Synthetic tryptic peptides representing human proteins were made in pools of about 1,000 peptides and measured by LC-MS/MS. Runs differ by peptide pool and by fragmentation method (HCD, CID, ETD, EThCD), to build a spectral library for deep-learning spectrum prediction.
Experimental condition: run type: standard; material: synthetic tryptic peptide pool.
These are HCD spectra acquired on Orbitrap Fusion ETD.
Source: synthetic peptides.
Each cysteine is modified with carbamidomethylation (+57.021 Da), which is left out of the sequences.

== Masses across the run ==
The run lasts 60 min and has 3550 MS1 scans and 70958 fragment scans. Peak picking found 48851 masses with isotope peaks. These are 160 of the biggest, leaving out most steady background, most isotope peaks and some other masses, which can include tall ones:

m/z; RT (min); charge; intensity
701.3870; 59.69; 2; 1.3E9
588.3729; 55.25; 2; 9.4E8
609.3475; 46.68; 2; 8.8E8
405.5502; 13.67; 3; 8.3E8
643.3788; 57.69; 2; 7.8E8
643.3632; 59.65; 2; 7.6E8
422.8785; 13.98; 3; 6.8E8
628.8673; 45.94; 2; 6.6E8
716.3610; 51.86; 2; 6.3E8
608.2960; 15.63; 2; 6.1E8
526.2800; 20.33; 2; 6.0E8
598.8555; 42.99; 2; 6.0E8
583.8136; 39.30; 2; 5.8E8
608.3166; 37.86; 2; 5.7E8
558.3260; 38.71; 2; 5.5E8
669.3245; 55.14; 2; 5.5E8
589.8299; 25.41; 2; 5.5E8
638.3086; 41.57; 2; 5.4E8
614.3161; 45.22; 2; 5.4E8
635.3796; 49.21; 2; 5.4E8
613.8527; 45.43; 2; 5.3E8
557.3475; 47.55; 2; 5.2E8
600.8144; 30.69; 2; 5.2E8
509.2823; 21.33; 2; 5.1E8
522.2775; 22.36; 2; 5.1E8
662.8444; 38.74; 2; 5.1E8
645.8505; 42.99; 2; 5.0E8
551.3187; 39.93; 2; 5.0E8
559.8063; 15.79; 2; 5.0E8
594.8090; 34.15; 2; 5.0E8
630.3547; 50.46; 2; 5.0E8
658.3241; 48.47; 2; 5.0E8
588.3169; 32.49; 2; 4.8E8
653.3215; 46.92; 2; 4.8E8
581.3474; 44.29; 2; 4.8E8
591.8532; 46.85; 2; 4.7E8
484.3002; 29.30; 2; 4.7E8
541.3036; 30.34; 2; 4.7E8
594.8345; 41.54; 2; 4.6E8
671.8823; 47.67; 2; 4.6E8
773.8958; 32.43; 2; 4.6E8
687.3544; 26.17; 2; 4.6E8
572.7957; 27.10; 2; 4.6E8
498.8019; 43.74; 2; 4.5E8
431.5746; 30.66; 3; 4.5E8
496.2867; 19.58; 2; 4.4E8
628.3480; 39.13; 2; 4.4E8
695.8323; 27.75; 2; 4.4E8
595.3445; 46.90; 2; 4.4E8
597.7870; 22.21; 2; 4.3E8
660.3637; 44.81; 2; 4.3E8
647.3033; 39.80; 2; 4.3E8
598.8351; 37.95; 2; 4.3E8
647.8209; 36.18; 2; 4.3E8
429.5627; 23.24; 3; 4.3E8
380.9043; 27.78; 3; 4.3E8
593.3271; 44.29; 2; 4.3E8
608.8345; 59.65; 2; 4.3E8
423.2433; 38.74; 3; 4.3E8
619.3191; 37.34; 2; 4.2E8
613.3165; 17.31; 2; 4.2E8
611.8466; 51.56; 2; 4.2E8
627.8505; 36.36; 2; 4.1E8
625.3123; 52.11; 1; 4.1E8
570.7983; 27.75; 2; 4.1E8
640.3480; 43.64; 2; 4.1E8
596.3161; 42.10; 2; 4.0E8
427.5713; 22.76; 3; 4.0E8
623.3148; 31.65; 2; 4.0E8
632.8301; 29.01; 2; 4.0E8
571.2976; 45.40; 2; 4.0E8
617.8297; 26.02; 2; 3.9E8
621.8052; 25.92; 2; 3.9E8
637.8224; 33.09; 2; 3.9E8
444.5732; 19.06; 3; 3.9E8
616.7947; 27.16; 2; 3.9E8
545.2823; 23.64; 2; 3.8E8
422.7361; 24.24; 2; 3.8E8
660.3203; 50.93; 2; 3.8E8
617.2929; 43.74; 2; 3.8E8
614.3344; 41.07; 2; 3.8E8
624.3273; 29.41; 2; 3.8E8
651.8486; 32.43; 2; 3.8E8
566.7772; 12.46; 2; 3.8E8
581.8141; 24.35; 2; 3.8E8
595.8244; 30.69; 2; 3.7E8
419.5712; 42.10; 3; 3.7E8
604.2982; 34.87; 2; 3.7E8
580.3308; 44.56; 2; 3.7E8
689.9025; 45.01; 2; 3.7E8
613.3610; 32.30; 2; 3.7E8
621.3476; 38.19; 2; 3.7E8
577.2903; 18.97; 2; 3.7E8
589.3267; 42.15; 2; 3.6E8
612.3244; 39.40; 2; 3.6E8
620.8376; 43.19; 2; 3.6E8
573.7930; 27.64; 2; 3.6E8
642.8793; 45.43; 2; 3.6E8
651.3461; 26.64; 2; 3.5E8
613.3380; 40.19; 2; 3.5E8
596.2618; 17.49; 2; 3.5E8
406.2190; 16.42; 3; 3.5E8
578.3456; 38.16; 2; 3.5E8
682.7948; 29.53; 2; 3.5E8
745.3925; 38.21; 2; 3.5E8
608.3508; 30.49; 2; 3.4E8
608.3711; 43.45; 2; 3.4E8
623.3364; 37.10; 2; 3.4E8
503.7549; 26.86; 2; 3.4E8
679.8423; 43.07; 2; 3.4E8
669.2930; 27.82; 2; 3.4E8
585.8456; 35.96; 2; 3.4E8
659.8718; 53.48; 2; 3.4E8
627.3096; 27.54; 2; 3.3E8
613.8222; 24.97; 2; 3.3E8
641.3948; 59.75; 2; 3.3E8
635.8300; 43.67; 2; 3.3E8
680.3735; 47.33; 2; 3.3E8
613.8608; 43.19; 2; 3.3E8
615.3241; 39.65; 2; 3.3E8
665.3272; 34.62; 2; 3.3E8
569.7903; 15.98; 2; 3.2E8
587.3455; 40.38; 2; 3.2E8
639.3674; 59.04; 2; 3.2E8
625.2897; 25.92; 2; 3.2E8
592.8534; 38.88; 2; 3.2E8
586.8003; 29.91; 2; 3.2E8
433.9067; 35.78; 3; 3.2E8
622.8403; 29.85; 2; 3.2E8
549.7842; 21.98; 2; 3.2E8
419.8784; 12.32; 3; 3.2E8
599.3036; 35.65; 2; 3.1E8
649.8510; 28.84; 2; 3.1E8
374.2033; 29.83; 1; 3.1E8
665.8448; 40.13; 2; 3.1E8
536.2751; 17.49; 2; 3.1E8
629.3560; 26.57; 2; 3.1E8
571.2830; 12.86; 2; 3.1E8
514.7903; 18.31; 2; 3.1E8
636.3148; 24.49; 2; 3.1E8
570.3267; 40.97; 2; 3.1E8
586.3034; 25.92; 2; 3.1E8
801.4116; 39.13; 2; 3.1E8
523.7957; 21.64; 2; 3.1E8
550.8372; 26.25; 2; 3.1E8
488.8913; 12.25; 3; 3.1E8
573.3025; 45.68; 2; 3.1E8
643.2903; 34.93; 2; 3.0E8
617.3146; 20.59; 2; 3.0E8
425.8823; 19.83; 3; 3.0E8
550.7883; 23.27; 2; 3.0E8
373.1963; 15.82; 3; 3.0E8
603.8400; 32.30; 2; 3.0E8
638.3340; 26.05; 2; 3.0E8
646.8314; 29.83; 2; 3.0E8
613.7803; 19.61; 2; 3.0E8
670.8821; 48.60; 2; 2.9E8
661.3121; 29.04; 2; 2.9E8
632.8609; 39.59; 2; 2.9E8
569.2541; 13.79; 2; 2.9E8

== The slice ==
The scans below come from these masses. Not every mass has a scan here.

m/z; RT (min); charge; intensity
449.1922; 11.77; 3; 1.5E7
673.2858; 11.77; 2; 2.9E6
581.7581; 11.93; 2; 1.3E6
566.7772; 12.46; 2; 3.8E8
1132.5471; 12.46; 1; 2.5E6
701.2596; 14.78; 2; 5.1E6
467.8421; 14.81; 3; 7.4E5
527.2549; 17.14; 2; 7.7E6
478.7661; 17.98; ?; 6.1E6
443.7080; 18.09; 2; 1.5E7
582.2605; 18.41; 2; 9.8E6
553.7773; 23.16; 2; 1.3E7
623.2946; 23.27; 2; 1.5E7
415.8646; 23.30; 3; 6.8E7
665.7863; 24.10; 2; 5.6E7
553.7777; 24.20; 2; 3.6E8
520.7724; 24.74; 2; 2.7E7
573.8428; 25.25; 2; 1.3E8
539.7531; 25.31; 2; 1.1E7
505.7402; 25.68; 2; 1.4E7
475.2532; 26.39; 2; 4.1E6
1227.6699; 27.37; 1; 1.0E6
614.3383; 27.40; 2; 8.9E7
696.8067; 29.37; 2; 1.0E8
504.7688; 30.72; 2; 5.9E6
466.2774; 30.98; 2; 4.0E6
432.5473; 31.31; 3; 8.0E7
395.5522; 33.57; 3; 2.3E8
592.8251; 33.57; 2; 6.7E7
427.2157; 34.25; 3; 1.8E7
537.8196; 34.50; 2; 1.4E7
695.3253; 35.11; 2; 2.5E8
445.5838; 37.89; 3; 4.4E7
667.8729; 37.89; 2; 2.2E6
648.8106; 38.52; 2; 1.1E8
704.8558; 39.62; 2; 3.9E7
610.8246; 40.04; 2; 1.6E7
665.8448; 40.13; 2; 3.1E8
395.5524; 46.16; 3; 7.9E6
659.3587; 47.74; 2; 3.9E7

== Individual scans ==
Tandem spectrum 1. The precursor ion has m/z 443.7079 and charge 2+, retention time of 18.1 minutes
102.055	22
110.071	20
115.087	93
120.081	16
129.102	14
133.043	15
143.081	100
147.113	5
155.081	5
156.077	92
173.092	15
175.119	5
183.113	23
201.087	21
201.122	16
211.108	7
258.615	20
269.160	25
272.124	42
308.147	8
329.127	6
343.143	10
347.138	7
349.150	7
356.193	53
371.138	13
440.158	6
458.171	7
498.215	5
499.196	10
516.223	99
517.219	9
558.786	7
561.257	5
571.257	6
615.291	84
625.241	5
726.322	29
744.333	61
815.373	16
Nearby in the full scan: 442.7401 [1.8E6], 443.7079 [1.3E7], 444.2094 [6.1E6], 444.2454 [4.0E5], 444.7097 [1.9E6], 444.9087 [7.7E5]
Marked peaks: 156.077 (y1), 269.160 (y2), 356.193 (y3), 516.223 (y4), 258.615 (y4^2+), 615.291 (y5), 308.147 (y5^2+), 744.333 (y6), 815.373 (y7), 143.081 (b2), 272.124 (b3), 498.215 (y4-18), 726.322 (y6-18), 115.087 (a2), 173.092 (internal-AE-28), 183.113 (internal-SL-18), 201.087 (internal-AE), 201.122 (internal-SL), 329.127 (internal-VCS-18), 347.138 (internal-VCS), 102.055 (imm. E), 110.071 (imm. H), 133.043 (imm. C(cam)), 517.219 (y4 isotope)
Leading candidate: AAEVCSLH
Certainty: 0.99

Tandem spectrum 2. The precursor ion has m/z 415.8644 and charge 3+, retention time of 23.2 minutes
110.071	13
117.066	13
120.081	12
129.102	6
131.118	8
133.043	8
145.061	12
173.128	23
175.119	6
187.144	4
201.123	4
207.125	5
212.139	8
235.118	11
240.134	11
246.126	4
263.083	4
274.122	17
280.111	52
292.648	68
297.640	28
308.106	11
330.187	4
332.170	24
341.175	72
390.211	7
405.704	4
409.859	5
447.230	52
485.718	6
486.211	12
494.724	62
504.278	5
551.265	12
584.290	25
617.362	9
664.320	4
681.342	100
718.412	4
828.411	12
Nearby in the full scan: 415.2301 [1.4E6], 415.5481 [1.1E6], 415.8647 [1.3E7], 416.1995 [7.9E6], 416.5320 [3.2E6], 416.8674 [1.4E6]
Marked peaks: 175.119 (y1), 390.211 (y4), 447.230 (y5), 584.290 (y6), 292.648 (y6^2+), 681.342 (y7), 341.175 (y7^2+), 828.411 (y8), 494.724 (y9^2+), 551.265 (y10^2+), 145.061 (b2), 664.320 (y7-17), 332.170 (y7-18^2+), 405.704 (y8-18^2+), 485.718 (y9-18^2+), 486.211 (y9-17^2+), 240.134 (b3-18), 117.066 (a2), 409.859 (precursor-18^3+), 173.128 (internal-SL-28), 201.123 (internal-SL), 207.125 (internal-PH-28), 235.118 (internal-PH), 246.126 (internal-LC-28), 274.122 (internal-LC), 280.111 (internal-CF-28), 308.106 (internal-CF), 110.071 (imm. H), 120.081 (imm. F), 133.043 (imm. C(cam))
Leading candidate: GSLCFPHGGTGR
Certainty: 0.99

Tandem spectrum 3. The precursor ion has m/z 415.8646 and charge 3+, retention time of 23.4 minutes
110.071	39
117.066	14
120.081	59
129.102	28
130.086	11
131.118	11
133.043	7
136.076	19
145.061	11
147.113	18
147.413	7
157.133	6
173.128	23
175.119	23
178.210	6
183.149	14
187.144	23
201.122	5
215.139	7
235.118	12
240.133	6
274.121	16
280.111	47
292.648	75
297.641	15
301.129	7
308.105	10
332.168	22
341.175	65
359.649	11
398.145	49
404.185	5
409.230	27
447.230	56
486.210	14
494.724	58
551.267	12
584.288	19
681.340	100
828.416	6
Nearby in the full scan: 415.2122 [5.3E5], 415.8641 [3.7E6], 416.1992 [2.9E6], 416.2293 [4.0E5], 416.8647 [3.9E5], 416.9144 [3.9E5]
Same precursor as scan 2 and at about the same time. The peaks in common include that scan's y5, y6, y6^2+, y7, y7^2+, y8, y9^2+ and y10^2+.
Marked peaks: 175.119 (y1), 447.230 (y5), 584.288 (y6), 292.648 (y6^2+), 681.340 (y7), 341.175 (y7^2+), 828.416 (y8), 494.724 (y9^2+), 551.267 (y10^2+), 145.061 (b2), 332.168 (y7-18^2+), 486.210 (y9-17^2+), 240.133 (b3-18), 117.066 (a2), 173.128 (internal-SL-28), 201.122 (internal-SL), 235.118 (internal-PH), 274.121 (internal-LC), 280.111 (internal-CF-28), 308.105 (internal-CF), 110.071 (imm. H), 120.081 (imm. F), 133.043 (imm. C(cam))
Leading candidate: GSLCFPHGGTGR
Certainty: 0.99

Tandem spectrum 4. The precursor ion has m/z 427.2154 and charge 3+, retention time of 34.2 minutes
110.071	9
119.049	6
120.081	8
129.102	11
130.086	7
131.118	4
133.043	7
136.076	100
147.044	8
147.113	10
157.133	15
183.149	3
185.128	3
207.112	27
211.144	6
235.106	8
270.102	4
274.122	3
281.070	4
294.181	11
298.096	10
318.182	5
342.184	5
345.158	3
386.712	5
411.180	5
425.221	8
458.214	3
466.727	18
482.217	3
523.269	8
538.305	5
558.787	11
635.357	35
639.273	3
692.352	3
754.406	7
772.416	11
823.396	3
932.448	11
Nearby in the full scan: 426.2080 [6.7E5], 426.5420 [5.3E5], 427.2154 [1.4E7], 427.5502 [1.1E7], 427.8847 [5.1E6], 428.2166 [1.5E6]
Marked peaks: 147.113 (y1), 294.181 (y2), 425.221 (y3), 538.305 (y4), 635.357 (y5), 318.182 (y5^2+), 772.416 (y6), 386.712 (y6^2+), 932.448 (y7), 466.727 (y7^2+), 523.269 (y8^2+), 558.787 (y9^2+), 235.106 (b2), 129.102 (y1-18), 130.086 (y1-17), 458.214 (y7-17^2+), 207.112 (a2), 157.133 (internal-AI-28), 183.149 (internal-PL-28), 185.128 (internal-AI), 211.144 (internal-PL), 270.102 (internal-CH-28), 274.122 (internal-IC), 298.096 (internal-CH), 342.184 (internal-PLM), 345.158 (internal-AIC), 411.180 (internal-ICH), 482.217 (internal-AICH), 110.071 (imm. H), 120.081 (imm. F), 133.043 (imm. C(cam)), 136.076 (imm. Y)
Leading candidate: YAICHPLMFK
Certainty: 0.99

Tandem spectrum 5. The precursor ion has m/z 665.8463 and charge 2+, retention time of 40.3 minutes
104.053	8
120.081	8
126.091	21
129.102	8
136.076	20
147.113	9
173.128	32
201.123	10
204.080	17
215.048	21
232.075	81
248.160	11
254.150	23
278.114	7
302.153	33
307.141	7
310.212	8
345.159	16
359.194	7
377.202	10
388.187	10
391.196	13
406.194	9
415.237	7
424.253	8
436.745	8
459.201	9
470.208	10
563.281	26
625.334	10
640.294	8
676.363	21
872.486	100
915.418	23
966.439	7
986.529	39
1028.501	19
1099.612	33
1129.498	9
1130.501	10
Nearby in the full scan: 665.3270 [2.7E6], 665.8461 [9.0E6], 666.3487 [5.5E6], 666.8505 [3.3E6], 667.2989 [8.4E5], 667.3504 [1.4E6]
Marked peaks: 147.113 (y1), 248.160 (y2), 377.202 (y3), 563.281 (y4), 676.363 (y5), 872.486 (y7), 436.745 (y7^2+), 986.529 (y8), 1099.612 (y9), 232.075 (b2), 345.159 (b3), 459.201 (b4), 129.102 (y1-18), 359.194 (y3-18), 204.080 (a2), 310.212 (internal-PVL), 424.253 (internal-LNPV), 625.334 (internal-PVLWE)
Leading candidate: ACLNPVLWETK
Certainty: 0.99

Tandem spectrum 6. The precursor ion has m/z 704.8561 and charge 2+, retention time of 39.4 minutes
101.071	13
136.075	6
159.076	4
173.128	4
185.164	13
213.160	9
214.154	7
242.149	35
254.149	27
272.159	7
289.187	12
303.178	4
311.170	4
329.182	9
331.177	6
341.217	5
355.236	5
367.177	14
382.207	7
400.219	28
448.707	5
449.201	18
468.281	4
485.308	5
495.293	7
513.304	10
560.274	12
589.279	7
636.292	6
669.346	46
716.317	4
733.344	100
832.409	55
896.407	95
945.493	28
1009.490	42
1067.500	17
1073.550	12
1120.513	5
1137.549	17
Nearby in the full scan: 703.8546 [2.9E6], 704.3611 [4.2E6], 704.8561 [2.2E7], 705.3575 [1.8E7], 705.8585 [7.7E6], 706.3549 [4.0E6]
Marked peaks: 303.178 (y2), 636.292 (y4), 733.344 (y5), 367.177 (y5^2+), 896.407 (y6), 448.707 (y6^2+), 1009.490 (y7), 1137.549 (y8), 159.076 (b2), 272.159 (b3), 400.219 (b4), 513.304 (b5), 669.346 (y5-64), 716.317 (y5-17), 832.409 (y6-64), 945.493 (y7-64), 1073.550 (y8-64), 1120.513 (y8-17), 254.149 (b3-18), 382.207 (b4-18), 495.293 (b5-18), 485.308 (a5), 214.154 (internal-IQ-28), 242.149 (internal-IQ), 311.170 (internal-SIQ-18), 329.182 (internal-SIQ), 355.236 (internal-IQI), 101.071 (imm. Q), 136.075 (imm. Y)
Leading candidate: ASIQIYPWM[Oxidation]QR
Certainty: 0.98

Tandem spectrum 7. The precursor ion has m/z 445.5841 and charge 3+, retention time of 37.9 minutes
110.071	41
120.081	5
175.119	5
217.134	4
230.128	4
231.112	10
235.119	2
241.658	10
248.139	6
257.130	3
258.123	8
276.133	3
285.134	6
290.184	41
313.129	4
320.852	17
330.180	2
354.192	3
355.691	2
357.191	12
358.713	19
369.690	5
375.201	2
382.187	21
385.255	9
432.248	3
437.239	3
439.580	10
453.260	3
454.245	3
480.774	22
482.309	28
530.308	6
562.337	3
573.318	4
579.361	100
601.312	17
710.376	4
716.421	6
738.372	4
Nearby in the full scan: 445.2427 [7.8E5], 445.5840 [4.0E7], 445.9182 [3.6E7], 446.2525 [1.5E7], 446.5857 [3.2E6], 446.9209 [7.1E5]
Marked peaks: 175.119 (y1), 385.255 (y3), 482.309 (y4), 241.658 (y4^2+), 579.361 (y5), 290.184 (y5^2+), 716.421 (y6), 358.713 (y6^2+), 432.248 (y7^2+), 480.774 (y8^2+), 320.852 (y8^3+), 530.308 (y9^2+), 276.133 (b2), 375.201 (b3), 562.337 (y5-17), 258.123 (b2-18), 357.191 (b3-18), 454.245 (b4-18), 601.312 (b5-18), 738.372 (b6-18), 369.690 (b6-18^2+), 248.139 (a2), 439.580 (precursor-18^3+), 235.119 (internal-HP), 285.134 (internal-FH), 382.187 (internal-PFH), 110.071 (imm. H), 120.081 (imm. F)
Leading candidate: QFVPFHPPPLR
Certainty: 0.99

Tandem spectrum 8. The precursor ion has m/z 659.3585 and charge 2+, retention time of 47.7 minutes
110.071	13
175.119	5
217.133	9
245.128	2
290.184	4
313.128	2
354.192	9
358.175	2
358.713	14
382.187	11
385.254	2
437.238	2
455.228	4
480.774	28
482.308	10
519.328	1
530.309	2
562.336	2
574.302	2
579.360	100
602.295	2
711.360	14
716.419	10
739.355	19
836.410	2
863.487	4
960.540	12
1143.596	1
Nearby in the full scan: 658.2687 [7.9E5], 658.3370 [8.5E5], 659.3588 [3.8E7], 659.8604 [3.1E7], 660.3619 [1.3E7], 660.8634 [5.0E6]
Relative to scan 7, this peptide measures about 17.03 Da lighter. Shared peaks include scan 7's y3, y4, y5, y5^2+, y6, y6^2+, y8^2+ and y9^2+. Moved by the same mass: that scan's b3 to 358.175.
Marked peaks: 175.119 (y1), 385.254 (y3), 482.308 (y4), 579.360 (y5), 290.184 (y5^2+), 716.419 (y6), 358.713 (y6^2+), 863.487 (y7), 960.540 (y8), 480.774 (y8^2+), 530.309 (y9^2+), 358.175 (b3), 455.228 (b4), 602.295 (b5), 739.355 (b6), 836.410 (b7), 1143.596 (b10), 562.336 (y5-17), 574.302 (a5), 711.360 (a6), 217.133 (internal-PF-28), 245.128 (internal-PF), 382.187 (internal-PFH), 110.071 (imm. H)
Leading candidate: [Gln->pyro-Glu]-QFVPFHPPPLR
Certainty: 0.99

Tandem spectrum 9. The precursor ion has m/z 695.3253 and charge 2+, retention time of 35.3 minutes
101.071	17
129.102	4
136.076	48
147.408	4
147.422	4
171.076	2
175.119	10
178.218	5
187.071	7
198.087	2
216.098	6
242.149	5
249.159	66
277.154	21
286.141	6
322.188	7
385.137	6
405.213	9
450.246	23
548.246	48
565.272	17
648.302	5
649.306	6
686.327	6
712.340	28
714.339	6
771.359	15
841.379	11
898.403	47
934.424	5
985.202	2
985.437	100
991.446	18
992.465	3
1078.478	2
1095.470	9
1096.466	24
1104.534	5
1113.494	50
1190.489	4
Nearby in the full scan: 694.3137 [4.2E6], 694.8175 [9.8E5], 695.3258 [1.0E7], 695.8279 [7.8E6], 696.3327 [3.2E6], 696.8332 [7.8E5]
Marked peaks: 175.119 (y1), 322.188 (y2), 450.246 (y3), 565.272 (y4), 712.340 (y5), 841.379 (y6), 898.403 (y7), 985.437 (y8), 1113.494 (y9), 277.154 (b2), 405.213 (b3), 548.246 (y4-17), 1096.466 (y9-17), 249.159 (a2), 187.071 (internal-GE), 198.087 (internal-QS-18), 216.098 (internal-QS), 242.149 (internal-LQ), 101.071 (imm. Q), 136.076 (imm. Y)
Leading candidate: YLQSGEFDQFR
Certainty: 0.99

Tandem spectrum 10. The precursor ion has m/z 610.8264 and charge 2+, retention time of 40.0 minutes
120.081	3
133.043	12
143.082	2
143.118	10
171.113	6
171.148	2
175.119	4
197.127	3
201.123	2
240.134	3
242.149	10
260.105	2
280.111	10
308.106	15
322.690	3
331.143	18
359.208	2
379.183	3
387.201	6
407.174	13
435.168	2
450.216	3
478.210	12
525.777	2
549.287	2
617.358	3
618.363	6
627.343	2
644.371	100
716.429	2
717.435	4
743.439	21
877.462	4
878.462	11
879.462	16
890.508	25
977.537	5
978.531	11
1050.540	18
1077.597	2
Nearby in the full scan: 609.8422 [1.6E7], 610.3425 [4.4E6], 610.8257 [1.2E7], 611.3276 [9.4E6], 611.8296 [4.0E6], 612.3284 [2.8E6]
Marked peaks: 175.119 (y1), 644.371 (y6), 322.690 (y6^2+), 743.439 (y7), 890.508 (y8), 1050.540 (y9), 525.777 (y9^2+), 171.113 (b2), 331.143 (b3), 478.210 (b4), 627.343 (y6-17), 143.118 (a2), 450.216 (a4), 197.127 (internal-VP), 260.105 (internal-VC), 280.111 (internal-CF-28), 308.106 (internal-CF), 407.174 (internal-VCF), 120.081 (imm. F), 133.043 (imm. C(cam))
Leading candidate: AVCFVPALTSR
Certainty: 0.99

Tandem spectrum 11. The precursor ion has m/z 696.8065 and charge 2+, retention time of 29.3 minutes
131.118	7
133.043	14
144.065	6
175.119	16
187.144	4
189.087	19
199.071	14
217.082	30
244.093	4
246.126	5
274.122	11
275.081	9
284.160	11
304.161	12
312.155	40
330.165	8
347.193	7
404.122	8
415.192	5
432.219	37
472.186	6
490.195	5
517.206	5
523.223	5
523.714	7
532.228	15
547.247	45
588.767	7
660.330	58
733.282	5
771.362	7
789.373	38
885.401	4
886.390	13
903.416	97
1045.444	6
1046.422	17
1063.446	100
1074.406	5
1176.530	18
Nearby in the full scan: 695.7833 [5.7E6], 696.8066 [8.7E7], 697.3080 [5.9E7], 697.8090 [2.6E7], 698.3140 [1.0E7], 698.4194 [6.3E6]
Marked peaks: 175.119 (y1), 304.161 (y2), 432.219 (y3), 547.247 (y4), 660.330 (y5), 789.373 (y6), 903.416 (y7), 1063.446 (y8), 532.228 (y8^2+), 1176.530 (y9), 588.767 (y9^2+), 217.082 (b2), 330.165 (b3), 490.195 (b4), 733.282 (b6), 415.192 (y3-17), 771.362 (y6-18), 885.401 (y7-18), 886.390 (y7-17), 1045.444 (y8-18), 1046.422 (y8-17), 523.223 (y8-18^2+), 523.714 (y8-17^2+), 199.071 (b2-18), 312.155 (b3-18), 472.186 (b4-18), 189.087 (a2), 244.093 (internal-NE), 246.126 (internal-LC-28), 274.122 (internal-LC), 275.081 (internal-CN), 404.122 (internal-CNE), 517.206 (internal-LCNE), 133.043 (imm. C(cam))
Leading candidate: DTLCNELDQER
Certainty: 0.99

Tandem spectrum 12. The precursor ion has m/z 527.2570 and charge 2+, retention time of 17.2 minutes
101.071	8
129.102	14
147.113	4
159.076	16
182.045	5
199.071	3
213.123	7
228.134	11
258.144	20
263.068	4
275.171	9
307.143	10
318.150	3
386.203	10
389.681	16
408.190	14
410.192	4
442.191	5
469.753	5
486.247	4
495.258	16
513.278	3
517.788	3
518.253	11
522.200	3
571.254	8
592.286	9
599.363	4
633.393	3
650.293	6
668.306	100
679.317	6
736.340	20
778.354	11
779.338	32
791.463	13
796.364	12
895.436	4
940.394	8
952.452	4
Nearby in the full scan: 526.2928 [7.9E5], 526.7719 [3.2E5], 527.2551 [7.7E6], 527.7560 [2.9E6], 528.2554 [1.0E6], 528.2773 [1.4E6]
Marked peaks: 147.113 (y1), 307.143 (y2), 408.190 (y3), 571.254 (y4), 668.306 (y5), 796.364 (y6), 895.436 (y7), 952.452 (y8), 159.076 (b2), 258.144 (b3), 386.203 (b4), 129.102 (y1-18), 650.293 (y5-18), 778.354 (y6-18), 779.338 (y6-17), 389.681 (y6-18^2+), 518.253 (precursor-18^2+), 228.134 (internal-VQ), 522.200 (internal-PYTC), 101.071 (imm. Q)
Leading candidate: TGVQPYTCK
Certainty: 0.99

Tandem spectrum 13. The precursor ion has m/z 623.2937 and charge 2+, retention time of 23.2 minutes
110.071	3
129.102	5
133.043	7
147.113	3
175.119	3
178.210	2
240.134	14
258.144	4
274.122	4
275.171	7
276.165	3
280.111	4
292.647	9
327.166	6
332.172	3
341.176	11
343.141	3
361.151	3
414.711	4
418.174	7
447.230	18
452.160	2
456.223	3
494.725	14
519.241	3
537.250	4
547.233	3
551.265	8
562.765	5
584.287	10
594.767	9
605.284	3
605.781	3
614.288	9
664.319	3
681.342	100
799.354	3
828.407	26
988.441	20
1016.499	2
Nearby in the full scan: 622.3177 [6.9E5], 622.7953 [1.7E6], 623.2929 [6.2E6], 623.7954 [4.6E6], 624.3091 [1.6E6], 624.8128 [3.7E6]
The same neutral mass as scan 3, at another charge and at about the same time. Recurring here: scan 3's y5, y6, y6^2+, y7, y7^2+, y8, y9^2+ and y10^2+.
Marked peaks: 175.119 (y1), 447.230 (y5), 584.287 (y6), 292.647 (y6^2+), 681.342 (y7), 341.176 (y7^2+), 828.407 (y8), 414.711 (y8^2+), 988.441 (y9), 494.725 (y9^2+), 551.265 (y10^2+), 258.144 (b3), 418.174 (b4), 799.354 (b7), 664.319 (y7-17), 332.172 (y7-18^2+), 240.134 (b3-18), 547.233 (b5-18), 614.288 (precursor-18^2+), 274.122 (internal-LC), 343.141 (internal-SLC-18), 361.151 (internal-SLC), 110.071 (imm. H), 133.043 (imm. C(cam))
Leading candidate: GSLCFPHGGTGR
Certainty: 0.99

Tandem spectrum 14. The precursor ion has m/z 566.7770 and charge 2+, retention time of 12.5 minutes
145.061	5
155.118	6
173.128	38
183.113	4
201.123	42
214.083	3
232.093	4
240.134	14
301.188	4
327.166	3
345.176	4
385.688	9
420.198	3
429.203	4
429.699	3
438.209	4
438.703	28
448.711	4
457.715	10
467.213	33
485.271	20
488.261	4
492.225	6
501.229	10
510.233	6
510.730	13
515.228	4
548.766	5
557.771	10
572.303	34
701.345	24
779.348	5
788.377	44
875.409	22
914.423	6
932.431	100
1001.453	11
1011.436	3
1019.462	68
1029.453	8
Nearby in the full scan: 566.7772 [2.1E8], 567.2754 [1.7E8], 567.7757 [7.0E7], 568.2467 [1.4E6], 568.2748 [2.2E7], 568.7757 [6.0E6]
Marked peaks: 301.188 (y3), 485.271 (y5), 572.303 (y6), 701.345 (y7), 788.377 (y8), 875.409 (y9), 438.209 (y9^2+), 932.431 (y10), 1019.462 (y11), 510.233 (y11^2+), 201.123 (b2), 345.176 (b4), 385.688 (y8-18^2+), 429.203 (y9-18^2+), 429.699 (y9-17^2+), 914.423 (y10-18), 457.715 (y10-18^2+), 1001.453 (y11-18), 501.229 (y11-18^2+), 183.113 (b2-18), 240.134 (b3-18), 327.166 (b4-18), 173.128 (a2), 557.771 (precursor-18^2+), 145.061 (internal-SG), 214.083 (internal-SGS-18), 232.093 (internal-SGS)
Leading candidate: LSGSSESPSGPK
Certainty: 0.99

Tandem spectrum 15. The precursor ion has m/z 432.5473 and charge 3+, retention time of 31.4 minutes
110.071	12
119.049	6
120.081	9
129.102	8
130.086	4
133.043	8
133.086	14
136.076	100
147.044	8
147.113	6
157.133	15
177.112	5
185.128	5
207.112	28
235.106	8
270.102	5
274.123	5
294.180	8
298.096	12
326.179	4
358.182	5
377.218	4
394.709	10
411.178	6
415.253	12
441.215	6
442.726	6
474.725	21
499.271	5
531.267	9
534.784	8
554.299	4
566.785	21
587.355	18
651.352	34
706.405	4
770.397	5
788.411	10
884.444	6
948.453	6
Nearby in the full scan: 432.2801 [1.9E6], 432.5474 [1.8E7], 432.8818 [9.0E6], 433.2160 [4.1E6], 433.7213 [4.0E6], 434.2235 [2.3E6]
Relative to scan 4, the neutral mass is about 16.00 Da heavier. Shared peaks include scan 4's b2, y1 and y2. Shifted by that mass, divided by the ion's charge: that scan's y3 to 441.215, y4 to 554.299, y5 to 651.352, y5^2+ to 326.179, y6 to 788.411.
Marked peaks: 147.113 (y1), 294.180 (y2), 441.215 (y3), 554.299 (y4), 651.352 (y5), 326.179 (y5^2+), 788.411 (y6), 394.709 (y6^2+), 474.725 (y7^2+), 531.267 (y8^2+), 566.785 (y9^2+), 235.106 (b2), 129.102 (y1-18), 130.086 (y1-17), 377.218 (y3-64), 587.355 (y5-64), 884.444 (y7-64), 442.726 (y7-64^2+), 499.271 (y8-64^2+), 534.784 (y9-64^2+), 207.112 (a2), 157.133 (internal-AI-28), 185.128 (internal-AI), 270.102 (internal-CH-28), 274.123 (internal-IC), 298.096 (internal-CH), 358.182 (internal-PLM[Oxidation]), 411.178 (internal-ICH), 110.071 (imm. H), 120.081 (imm. F), 133.043 (imm. C(cam)), 136.076 (imm. Y)
Leading candidate: YAICHPLM[Oxidation]FK
Certainty: 0.99

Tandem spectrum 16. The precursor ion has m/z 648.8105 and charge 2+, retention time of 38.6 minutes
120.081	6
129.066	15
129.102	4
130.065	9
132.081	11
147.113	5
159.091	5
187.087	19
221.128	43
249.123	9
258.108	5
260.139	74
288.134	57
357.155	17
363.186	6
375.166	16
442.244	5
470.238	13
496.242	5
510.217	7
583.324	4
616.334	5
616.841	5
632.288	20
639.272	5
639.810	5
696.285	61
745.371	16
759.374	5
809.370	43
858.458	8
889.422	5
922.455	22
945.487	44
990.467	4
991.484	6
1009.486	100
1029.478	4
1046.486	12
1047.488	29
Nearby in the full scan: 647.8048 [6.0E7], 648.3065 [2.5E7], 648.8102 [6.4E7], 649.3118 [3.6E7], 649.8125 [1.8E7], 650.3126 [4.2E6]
Marked peaks: 147.113 (y1), 363.186 (y3), 510.217 (y4), 696.285 (y6), 809.370 (y7), 922.455 (y8), 1009.486 (y9), 288.134 (b2), 375.166 (b3), 129.102 (y1-18), 632.288 (y6-64), 745.371 (y7-64), 858.458 (y8-64), 945.487 (y9-64), 991.484 (y9-18), 496.242 (y9-18^2+), 357.155 (b3-18), 470.238 (b4-18), 583.324 (b5-18), 260.139 (a2), 639.810 (precursor-18^2+), 159.091 (imm. W)
Leading candidate: TWSLLGEM[Oxidation]SEK
Certainty: 0.99

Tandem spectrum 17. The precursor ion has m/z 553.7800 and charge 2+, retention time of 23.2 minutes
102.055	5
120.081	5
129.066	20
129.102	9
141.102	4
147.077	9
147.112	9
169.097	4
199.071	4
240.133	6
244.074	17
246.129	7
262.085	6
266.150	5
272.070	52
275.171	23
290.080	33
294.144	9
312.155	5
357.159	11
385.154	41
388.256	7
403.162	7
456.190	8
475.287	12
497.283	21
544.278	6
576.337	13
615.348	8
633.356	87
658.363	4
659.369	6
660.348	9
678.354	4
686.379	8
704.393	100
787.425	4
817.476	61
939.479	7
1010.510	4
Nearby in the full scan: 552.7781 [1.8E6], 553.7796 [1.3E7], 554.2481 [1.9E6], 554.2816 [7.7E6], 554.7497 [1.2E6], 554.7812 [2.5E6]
Marked peaks: 147.112 (y1), 275.171 (y3), 388.256 (y4), 475.287 (y5), 576.337 (y6), 633.356 (y7), 704.393 (y8), 817.476 (y9), 290.080 (b2), 403.162 (b3), 129.102 (y1-18), 615.348 (y7-18), 686.379 (y8-18), 272.070 (b2-18), 385.154 (b3-18), 456.190 (b4-18), 102.055 (a1), 262.085 (a2), 129.066 (internal-AG)
Leading candidate: ECLAGTSLGAK
Certainty: 0.99

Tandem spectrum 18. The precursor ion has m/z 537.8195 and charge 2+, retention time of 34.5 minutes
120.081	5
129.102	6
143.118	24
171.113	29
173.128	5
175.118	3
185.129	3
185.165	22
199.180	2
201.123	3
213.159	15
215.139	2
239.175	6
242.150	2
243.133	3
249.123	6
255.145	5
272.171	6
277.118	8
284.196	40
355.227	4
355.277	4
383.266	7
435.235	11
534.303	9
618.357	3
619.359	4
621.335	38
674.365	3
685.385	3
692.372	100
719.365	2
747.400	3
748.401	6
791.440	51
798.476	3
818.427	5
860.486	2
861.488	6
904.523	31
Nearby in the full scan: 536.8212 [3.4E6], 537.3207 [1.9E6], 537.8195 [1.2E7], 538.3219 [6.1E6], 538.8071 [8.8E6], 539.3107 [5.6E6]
Marked peaks: 175.118 (y1), 272.171 (y2), 435.235 (y3), 534.303 (y4), 621.335 (y5), 692.372 (y6), 791.440 (y7), 904.523 (y8), 171.113 (b2), 284.196 (b3), 383.266 (b4), 255.145 (y2-17), 674.365 (y6-18), 143.118 (a2), 185.165 (internal-VL-28), 213.159 (internal-VL)
Leading candidate: AVLVASVYPR
Certainty: 0.99

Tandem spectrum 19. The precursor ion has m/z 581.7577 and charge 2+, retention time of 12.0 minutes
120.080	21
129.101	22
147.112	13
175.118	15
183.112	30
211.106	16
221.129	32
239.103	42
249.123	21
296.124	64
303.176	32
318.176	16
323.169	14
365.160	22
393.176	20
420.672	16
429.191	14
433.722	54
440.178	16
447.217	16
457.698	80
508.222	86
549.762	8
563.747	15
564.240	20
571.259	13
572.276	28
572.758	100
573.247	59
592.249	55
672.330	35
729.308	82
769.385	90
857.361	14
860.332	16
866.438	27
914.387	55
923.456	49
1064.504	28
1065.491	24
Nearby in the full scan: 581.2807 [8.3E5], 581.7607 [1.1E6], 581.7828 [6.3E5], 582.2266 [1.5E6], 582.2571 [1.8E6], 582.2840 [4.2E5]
Marked peaks: 175.118 (y1), 303.176 (y2), 592.249 (y4), 729.308 (y5), 365.160 (y5^2+), 857.361 (y6), 429.191 (y6^2+), 914.387 (y7), 457.698 (y7^2+), 508.222 (y8^2+), 249.123 (b2), 571.259 (b5), 860.332 (b7), 420.672 (y6-17^2+), 221.129 (a2), 573.247 (precursor-17^2+), 120.080 (imm. F)
Leading candidate: FTGQHCEQR
Certainty: 0.99

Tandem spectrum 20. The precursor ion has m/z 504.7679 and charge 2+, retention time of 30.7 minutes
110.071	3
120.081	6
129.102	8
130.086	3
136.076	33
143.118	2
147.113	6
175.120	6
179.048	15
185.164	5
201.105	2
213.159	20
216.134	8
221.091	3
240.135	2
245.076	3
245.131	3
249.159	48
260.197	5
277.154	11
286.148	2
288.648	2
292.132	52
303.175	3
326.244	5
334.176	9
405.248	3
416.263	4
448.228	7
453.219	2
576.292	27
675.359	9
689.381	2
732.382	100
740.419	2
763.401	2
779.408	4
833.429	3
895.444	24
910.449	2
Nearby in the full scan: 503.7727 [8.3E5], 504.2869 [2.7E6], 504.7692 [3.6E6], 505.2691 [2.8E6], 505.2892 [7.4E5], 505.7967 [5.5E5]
Marked peaks: 175.120 (y1), 303.175 (y2), 416.263 (y3), 576.292 (y4), 288.648 (y4^2+), 675.359 (y5), 732.382 (y6), 895.444 (y7), 448.228 (y7^2+), 277.154 (b2), 334.176 (b3), 286.148 (y2-17), 249.159 (a2), 221.091 (internal-YG), 136.076 (imm. Y)
Leading candidate: LYGVCIQR
Certainty: 0.99

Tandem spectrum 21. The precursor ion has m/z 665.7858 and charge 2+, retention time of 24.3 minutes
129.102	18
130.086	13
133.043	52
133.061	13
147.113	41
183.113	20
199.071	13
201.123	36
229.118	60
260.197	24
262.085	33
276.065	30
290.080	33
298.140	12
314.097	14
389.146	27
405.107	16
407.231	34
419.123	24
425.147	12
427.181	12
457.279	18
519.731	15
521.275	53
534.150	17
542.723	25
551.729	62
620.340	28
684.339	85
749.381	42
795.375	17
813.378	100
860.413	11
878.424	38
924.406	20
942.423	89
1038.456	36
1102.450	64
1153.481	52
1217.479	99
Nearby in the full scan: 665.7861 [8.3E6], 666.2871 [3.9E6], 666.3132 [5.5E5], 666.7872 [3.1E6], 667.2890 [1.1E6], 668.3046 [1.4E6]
Marked peaks: no ion series assigned
Leading candidate: no reliable match

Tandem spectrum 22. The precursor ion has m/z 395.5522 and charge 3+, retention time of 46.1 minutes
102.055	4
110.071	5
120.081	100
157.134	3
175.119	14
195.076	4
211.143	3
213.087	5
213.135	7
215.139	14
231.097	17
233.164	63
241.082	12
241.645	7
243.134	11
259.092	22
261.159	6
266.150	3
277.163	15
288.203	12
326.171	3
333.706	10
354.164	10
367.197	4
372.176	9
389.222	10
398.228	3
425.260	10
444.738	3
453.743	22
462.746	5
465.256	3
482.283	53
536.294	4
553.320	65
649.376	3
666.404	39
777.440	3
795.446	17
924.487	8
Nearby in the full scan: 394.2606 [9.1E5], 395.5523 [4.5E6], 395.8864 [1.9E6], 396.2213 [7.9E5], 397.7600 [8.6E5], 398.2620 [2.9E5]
Marked peaks: 175.119 (y1), 288.203 (y2), 425.260 (y3), 213.135 (y3^2+), 482.283 (y4), 241.645 (y4^2+), 553.320 (y5), 277.163 (y5^2+), 666.404 (y6), 333.706 (y6^2+), 795.446 (y7), 398.228 (y7^2+), 924.487 (y8), 462.746 (y8^2+), 261.159 (b2), 465.256 (y4-17), 536.294 (y5-17), 649.376 (y6-17), 777.440 (y7-18), 389.222 (y7-18^2+), 453.743 (y8-18^2+), 233.164 (a2), 215.139 (internal-IE-28), 231.097 (internal-EE-28), 241.082 (internal-EE-18), 243.134 (internal-IE), 259.092 (internal-EE), 354.164 (internal-IEE-18), 372.176 (internal-IEE), 102.055 (imm. E), 110.071 (imm. H), 120.081 (imm. F)
Leading candidate: FIEELAGHIR
Certainty: 0.99

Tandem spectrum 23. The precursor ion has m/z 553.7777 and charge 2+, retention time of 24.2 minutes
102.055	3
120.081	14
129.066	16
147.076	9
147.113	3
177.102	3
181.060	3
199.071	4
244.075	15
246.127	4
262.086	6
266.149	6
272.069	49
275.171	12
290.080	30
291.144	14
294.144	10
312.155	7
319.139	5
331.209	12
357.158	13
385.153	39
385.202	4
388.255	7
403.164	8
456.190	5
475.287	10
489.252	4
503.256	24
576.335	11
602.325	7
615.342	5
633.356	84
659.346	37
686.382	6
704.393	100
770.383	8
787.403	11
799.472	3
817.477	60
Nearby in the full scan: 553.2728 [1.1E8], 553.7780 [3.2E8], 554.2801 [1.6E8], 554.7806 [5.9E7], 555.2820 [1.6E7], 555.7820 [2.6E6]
The same precursor as scan 17. Recurring here: that scan's y1, y3, y4, y5, y6, y7, y8 and y9.
Marked peaks: 147.113 (y1), 275.171 (y3), 388.255 (y4), 475.287 (y5), 576.335 (y6), 633.356 (y7), 704.393 (y8), 817.477 (y9), 489.252 (y10^2+), 290.080 (b2), 403.164 (b3), 615.342 (y7-18), 686.382 (y8-18), 799.472 (y9-18), 272.069 (b2-18), 385.153 (b3-18), 456.190 (b4-18), 102.055 (a1), 262.086 (a2), 129.066 (internal-AG)
Leading candidate: ECLAGTSLGAK
Certainty: 0.99

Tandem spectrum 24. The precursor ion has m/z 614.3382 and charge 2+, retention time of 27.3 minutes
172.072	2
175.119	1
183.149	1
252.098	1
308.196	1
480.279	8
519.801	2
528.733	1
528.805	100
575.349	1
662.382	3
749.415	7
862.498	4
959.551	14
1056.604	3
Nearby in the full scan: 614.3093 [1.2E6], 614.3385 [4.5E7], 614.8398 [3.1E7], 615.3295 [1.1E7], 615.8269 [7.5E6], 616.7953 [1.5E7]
Marked peaks: 175.119 (y1), 575.349 (y5), 662.382 (y6), 749.415 (y7), 862.498 (y8), 959.551 (y9), 480.279 (y9^2+), 1056.604 (y10), 528.805 (y10^2+), 172.072 (b2), 519.801 (y10-18^2+), 252.098 (b3-17), 308.196 (internal-PPL)
Leading candidate: GNPPLSSTVTVR
Certainty: 0.99

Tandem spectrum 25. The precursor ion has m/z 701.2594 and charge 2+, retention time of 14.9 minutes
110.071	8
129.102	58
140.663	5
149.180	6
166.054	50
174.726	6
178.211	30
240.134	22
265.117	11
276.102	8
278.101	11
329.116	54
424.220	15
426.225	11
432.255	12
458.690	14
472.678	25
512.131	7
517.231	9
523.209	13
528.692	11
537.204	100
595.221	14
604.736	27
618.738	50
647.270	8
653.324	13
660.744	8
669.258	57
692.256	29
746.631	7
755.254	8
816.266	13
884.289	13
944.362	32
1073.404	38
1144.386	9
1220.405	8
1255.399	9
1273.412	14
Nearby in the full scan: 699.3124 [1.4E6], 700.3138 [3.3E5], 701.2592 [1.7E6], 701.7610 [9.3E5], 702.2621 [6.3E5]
Marked peaks: 166.054 (y1), 329.116 (y2), 595.221 (y4), 755.254 (y5), 884.289 (y6), 1144.386 (y8), 1273.412 (y9), 647.270 (b5), 944.362 (b7), 472.678 (b7^2+), 1073.404 (b8), 537.204 (b8^2+), 618.738 (b9^2+), 265.117 (y2-64), 1255.399 (y9-18), 240.134 (b2-18), 528.692 (b8-17^2+), 669.258 (precursor-64^2+), 692.256 (precursor-18^2+), 110.071 (imm. H)
Leading candidate: KEEMECHEYM[Oxidation]
Certainty: 0.99

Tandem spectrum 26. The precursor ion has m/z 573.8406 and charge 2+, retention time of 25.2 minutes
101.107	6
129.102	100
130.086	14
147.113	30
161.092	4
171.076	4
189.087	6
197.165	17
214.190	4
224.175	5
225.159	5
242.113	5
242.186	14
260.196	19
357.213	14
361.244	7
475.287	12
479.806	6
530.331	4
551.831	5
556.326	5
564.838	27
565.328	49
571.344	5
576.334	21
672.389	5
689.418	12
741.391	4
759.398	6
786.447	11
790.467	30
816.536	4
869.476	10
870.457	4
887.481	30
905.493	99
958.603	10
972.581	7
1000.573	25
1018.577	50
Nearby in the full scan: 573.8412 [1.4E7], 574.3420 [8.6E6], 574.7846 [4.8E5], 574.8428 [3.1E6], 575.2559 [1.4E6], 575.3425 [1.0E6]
Marked peaks: 147.113 (y1), 260.196 (y2), 475.287 (y4), 576.334 (y5), 689.418 (y6), 790.467 (y7), 905.493 (y8), 1018.577 (y9), 242.186 (b2), 357.213 (b3), 571.344 (b5), 672.389 (b6), 887.481 (b8), 1000.573 (b9), 129.102 (y1-18), 130.086 (y1-17), 224.175 (b2-18), 225.159 (b2-17), 869.476 (b8-18), 870.457 (b8-17), 101.107 (a1), 214.190 (a2), 972.581 (a9), 564.838 (precursor-18^2+), 565.328 (precursor-17^2+), 161.092 (internal-TS-28), 171.076 (internal-TS-18), 189.087 (internal-TS)
Leading candidate: KIDTLTSQLK
Certainty: 0.99

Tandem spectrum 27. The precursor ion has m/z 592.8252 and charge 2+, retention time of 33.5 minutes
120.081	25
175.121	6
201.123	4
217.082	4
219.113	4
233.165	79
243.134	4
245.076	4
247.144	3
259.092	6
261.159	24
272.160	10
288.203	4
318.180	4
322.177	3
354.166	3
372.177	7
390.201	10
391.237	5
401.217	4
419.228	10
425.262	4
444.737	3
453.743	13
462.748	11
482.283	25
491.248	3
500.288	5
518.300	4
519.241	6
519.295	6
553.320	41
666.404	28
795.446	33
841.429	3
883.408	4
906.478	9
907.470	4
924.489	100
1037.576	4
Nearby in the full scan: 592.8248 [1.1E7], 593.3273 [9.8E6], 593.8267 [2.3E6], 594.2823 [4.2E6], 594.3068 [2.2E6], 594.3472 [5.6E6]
The same neutral mass as scan 22, at another charge, but 13 min earlier. Shared peaks include scan 22's y2, y3, y4, y5, y6, y7, y8 and y8^2+.
Marked peaks: 175.121 (y1), 288.203 (y2), 425.262 (y3), 482.283 (y4), 553.320 (y5), 666.404 (y6), 795.446 (y7), 924.489 (y8), 462.748 (y8^2+), 1037.576 (y9), 519.295 (y9^2+), 261.159 (b2), 390.201 (b3), 519.241 (b4), 906.478 (y8-18), 907.470 (y8-17), 453.743 (y8-18^2+), 233.165 (a2), 491.248 (a4), 243.134 (internal-IE), 259.092 (internal-EE), 354.166 (internal-IEE-18), 372.177 (internal-IEE), 120.081 (imm. F)
Leading candidate: FIEELAGHIR
Certainty: 0.99

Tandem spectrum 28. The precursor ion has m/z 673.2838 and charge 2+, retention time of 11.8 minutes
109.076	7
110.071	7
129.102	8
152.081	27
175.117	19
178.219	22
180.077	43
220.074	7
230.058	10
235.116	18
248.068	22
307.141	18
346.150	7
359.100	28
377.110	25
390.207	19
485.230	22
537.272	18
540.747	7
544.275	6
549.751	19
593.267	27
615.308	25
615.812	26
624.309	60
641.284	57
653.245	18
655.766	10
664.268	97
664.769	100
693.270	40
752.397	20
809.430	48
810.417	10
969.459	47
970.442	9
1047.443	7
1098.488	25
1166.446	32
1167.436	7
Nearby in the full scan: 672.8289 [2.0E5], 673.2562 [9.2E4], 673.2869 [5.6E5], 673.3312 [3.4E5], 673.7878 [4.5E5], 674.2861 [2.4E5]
Marked peaks: 175.117 (y1), 390.207 (y3), 537.272 (y4), 624.309 (y5), 752.397 (y6), 809.430 (y7), 969.459 (y8), 485.230 (y8^2+), 1098.488 (y9), 549.751 (y9^2+), 593.267 (y10^2+), 248.068 (b2), 377.110 (b3), 540.747 (y9-18^2+), 230.058 (b2-18), 359.100 (b3-18), 220.074 (a2), 664.268 (precursor-18^2+), 664.769 (precursor-17^2+), 346.150 (internal-CGK)
Leading candidate: CSECGKSFSQR
Certainty: 0.99

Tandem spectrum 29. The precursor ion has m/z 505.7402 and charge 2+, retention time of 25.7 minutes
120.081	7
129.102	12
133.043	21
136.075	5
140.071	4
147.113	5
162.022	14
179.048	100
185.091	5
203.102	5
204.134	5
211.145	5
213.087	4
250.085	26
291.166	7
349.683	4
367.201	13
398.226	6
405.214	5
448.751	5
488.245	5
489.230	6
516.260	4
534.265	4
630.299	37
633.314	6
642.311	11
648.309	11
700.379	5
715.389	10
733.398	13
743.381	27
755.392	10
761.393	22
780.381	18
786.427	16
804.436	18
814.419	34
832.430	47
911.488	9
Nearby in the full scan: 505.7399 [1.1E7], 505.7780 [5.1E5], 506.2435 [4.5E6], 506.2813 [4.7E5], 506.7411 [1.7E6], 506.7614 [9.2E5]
Marked peaks: 179.048 (y1), 250.085 (y2), 633.314 (y5), 780.381 (y6), 534.265 (b4), 648.309 (b5), 761.393 (b6), 832.430 (b7), 213.087 (b2-18), 516.260 (b4-18), 630.299 (b5-18), 743.381 (b6-18), 814.419 (b7-18), 203.102 (a2), 733.398 (a6), 804.436 (a7), 120.081 (imm. F), 133.043 (imm. C(cam))
Leading candidate: ETFRNLAC
Certainty: 0.99

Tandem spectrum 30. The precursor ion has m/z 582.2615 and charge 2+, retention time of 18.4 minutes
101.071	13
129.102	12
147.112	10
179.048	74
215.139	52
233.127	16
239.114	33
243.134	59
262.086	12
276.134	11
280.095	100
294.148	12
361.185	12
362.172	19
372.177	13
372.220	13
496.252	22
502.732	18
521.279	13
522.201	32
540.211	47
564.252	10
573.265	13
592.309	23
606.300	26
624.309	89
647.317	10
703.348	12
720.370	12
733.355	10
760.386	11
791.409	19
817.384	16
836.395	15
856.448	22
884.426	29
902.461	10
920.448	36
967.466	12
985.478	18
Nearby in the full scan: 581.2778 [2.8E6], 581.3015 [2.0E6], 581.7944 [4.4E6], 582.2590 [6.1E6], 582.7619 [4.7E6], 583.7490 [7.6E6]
Marked peaks: 179.048 (y1), 280.095 (y2), 540.211 (y4), 239.114 (b2), 496.252 (b5), 624.309 (b6), 361.185 (b7^2+), 884.426 (b8), 985.478 (b9), 262.086 (y2-18), 522.201 (y4-18), 606.300 (b6-18), 703.348 (b7-18), 967.466 (b9-18), 362.172 (internal-PYT), 101.071 (imm. Q)
Leading candidate: THTGVQPYTC
Certainty: 0.99

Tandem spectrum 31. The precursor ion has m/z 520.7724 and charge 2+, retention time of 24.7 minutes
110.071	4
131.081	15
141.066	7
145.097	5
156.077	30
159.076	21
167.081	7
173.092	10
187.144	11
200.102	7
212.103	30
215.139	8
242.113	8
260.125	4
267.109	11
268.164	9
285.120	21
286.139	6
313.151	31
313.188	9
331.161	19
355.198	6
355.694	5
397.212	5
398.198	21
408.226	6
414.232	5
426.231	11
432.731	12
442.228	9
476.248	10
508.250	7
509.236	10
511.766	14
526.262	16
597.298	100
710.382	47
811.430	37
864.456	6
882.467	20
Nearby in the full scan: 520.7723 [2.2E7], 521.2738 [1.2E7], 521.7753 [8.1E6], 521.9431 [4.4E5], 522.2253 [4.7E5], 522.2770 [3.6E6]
Marked peaks: 156.077 (y1), 285.120 (y2), 526.262 (y4), 597.298 (y5), 710.382 (y6), 355.694 (y6^2+), 811.430 (y7), 882.467 (y8), 159.076 (b2), 331.161 (b4), 267.109 (y2-18), 508.250 (y4-18), 509.236 (y4-17), 397.212 (y7-18^2+), 864.456 (y8-18), 432.731 (y8-18^2+), 476.248 (y9-18^2+), 141.066 (b2-18), 212.103 (b3-18), 313.151 (b4-18), 426.231 (b5-18), 131.081 (a2), 511.766 (precursor-18^2+), 145.097 (internal-AT-28), 173.092 (internal-AT), 187.144 (internal-TI-28), 200.102 (internal-AQ), 215.139 (internal-TI), 242.113 (internal-SAT-18), 260.125 (internal-SAT), 313.188 (internal-IAQ), 414.232 (internal-TIAQ), 442.228 (internal-AQIE), 110.071 (imm. H)
Leading candidate: ASATIAQIEH
Certainty: 0.99

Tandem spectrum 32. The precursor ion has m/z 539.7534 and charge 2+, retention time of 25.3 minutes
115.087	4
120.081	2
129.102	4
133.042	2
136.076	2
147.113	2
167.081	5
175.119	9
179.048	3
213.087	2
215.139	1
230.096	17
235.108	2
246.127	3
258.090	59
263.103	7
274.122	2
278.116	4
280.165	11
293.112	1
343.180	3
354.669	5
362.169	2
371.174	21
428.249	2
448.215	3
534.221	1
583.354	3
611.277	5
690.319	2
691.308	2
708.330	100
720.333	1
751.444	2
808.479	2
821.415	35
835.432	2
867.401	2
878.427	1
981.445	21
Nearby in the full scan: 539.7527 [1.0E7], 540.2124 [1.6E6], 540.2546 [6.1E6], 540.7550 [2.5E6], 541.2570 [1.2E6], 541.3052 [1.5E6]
Marked peaks: 175.119 (y1), 448.215 (y4), 611.277 (y5), 708.330 (y6), 354.669 (y6^2+), 821.415 (y7), 981.445 (y8), 258.090 (b2), 371.174 (b3), 690.319 (y6-18), 691.308 (y6-17), 230.096 (a2), 343.180 (a3), 246.127 (internal-CL-28), 274.122 (internal-CL), 534.221 (internal-PYSAD), 133.042 (imm. C(cam)), 136.076 (imm. Y)
Leading candidate: PCLPYSADR
Certainty: 0.99

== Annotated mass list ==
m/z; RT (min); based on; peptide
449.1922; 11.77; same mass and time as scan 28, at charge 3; CSECGKSFSQR
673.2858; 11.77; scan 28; CSECGKSFSQR
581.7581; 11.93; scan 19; FTGQHCEQR
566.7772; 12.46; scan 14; LSGSSESPSGPK
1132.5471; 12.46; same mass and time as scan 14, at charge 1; LSGSSESPSGPK
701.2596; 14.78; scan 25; KEEMECHEYM[Oxidation]
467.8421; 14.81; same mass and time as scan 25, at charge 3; KEEMECHEYM[Oxidation]
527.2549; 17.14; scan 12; TGVQPYTCK
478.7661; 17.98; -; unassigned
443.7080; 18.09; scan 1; AAEVCSLH
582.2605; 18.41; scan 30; THTGVQPYTC
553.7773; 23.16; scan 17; ECLAGTSLGAK
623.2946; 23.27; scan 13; GSLCFPHGGTGR
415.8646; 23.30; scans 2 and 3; GSLCFPHGGTGR
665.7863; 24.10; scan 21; unassigned
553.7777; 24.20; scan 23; ECLAGTSLGAK
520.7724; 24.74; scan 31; ASATIAQIEH
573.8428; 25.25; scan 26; KIDTLTSQLK
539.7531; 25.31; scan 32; PCLPYSADR
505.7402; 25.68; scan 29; ETFRNLAC
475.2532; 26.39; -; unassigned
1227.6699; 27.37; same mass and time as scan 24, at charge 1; GNPPLSSTVTVR
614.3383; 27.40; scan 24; GNPPLSSTVTVR
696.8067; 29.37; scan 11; DTLCNELDQER
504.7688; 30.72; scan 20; LYGVCIQR
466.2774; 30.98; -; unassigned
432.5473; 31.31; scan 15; YAICHPLM[Oxidation]FK
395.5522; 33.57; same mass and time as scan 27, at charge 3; FIEELAGHIR
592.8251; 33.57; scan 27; FIEELAGHIR
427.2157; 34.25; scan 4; YAICHPLMFK
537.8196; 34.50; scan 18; AVLVASVYPR
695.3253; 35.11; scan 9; YLQSGEFDQFR
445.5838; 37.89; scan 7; QFVPFHPPPLR
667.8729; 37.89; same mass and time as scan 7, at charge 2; QFVPFHPPPLR
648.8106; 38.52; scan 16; TWSLLGEM[Oxidation]SEK
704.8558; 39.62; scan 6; ASIQIYPWM[Oxidation]QR
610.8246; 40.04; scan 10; AVCFVPALTSR
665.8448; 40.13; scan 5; ACLNPVLWETK
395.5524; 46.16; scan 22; FIEELAGHIR
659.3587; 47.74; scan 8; [Gln->pyro-Glu]-QFVPFHPPPLR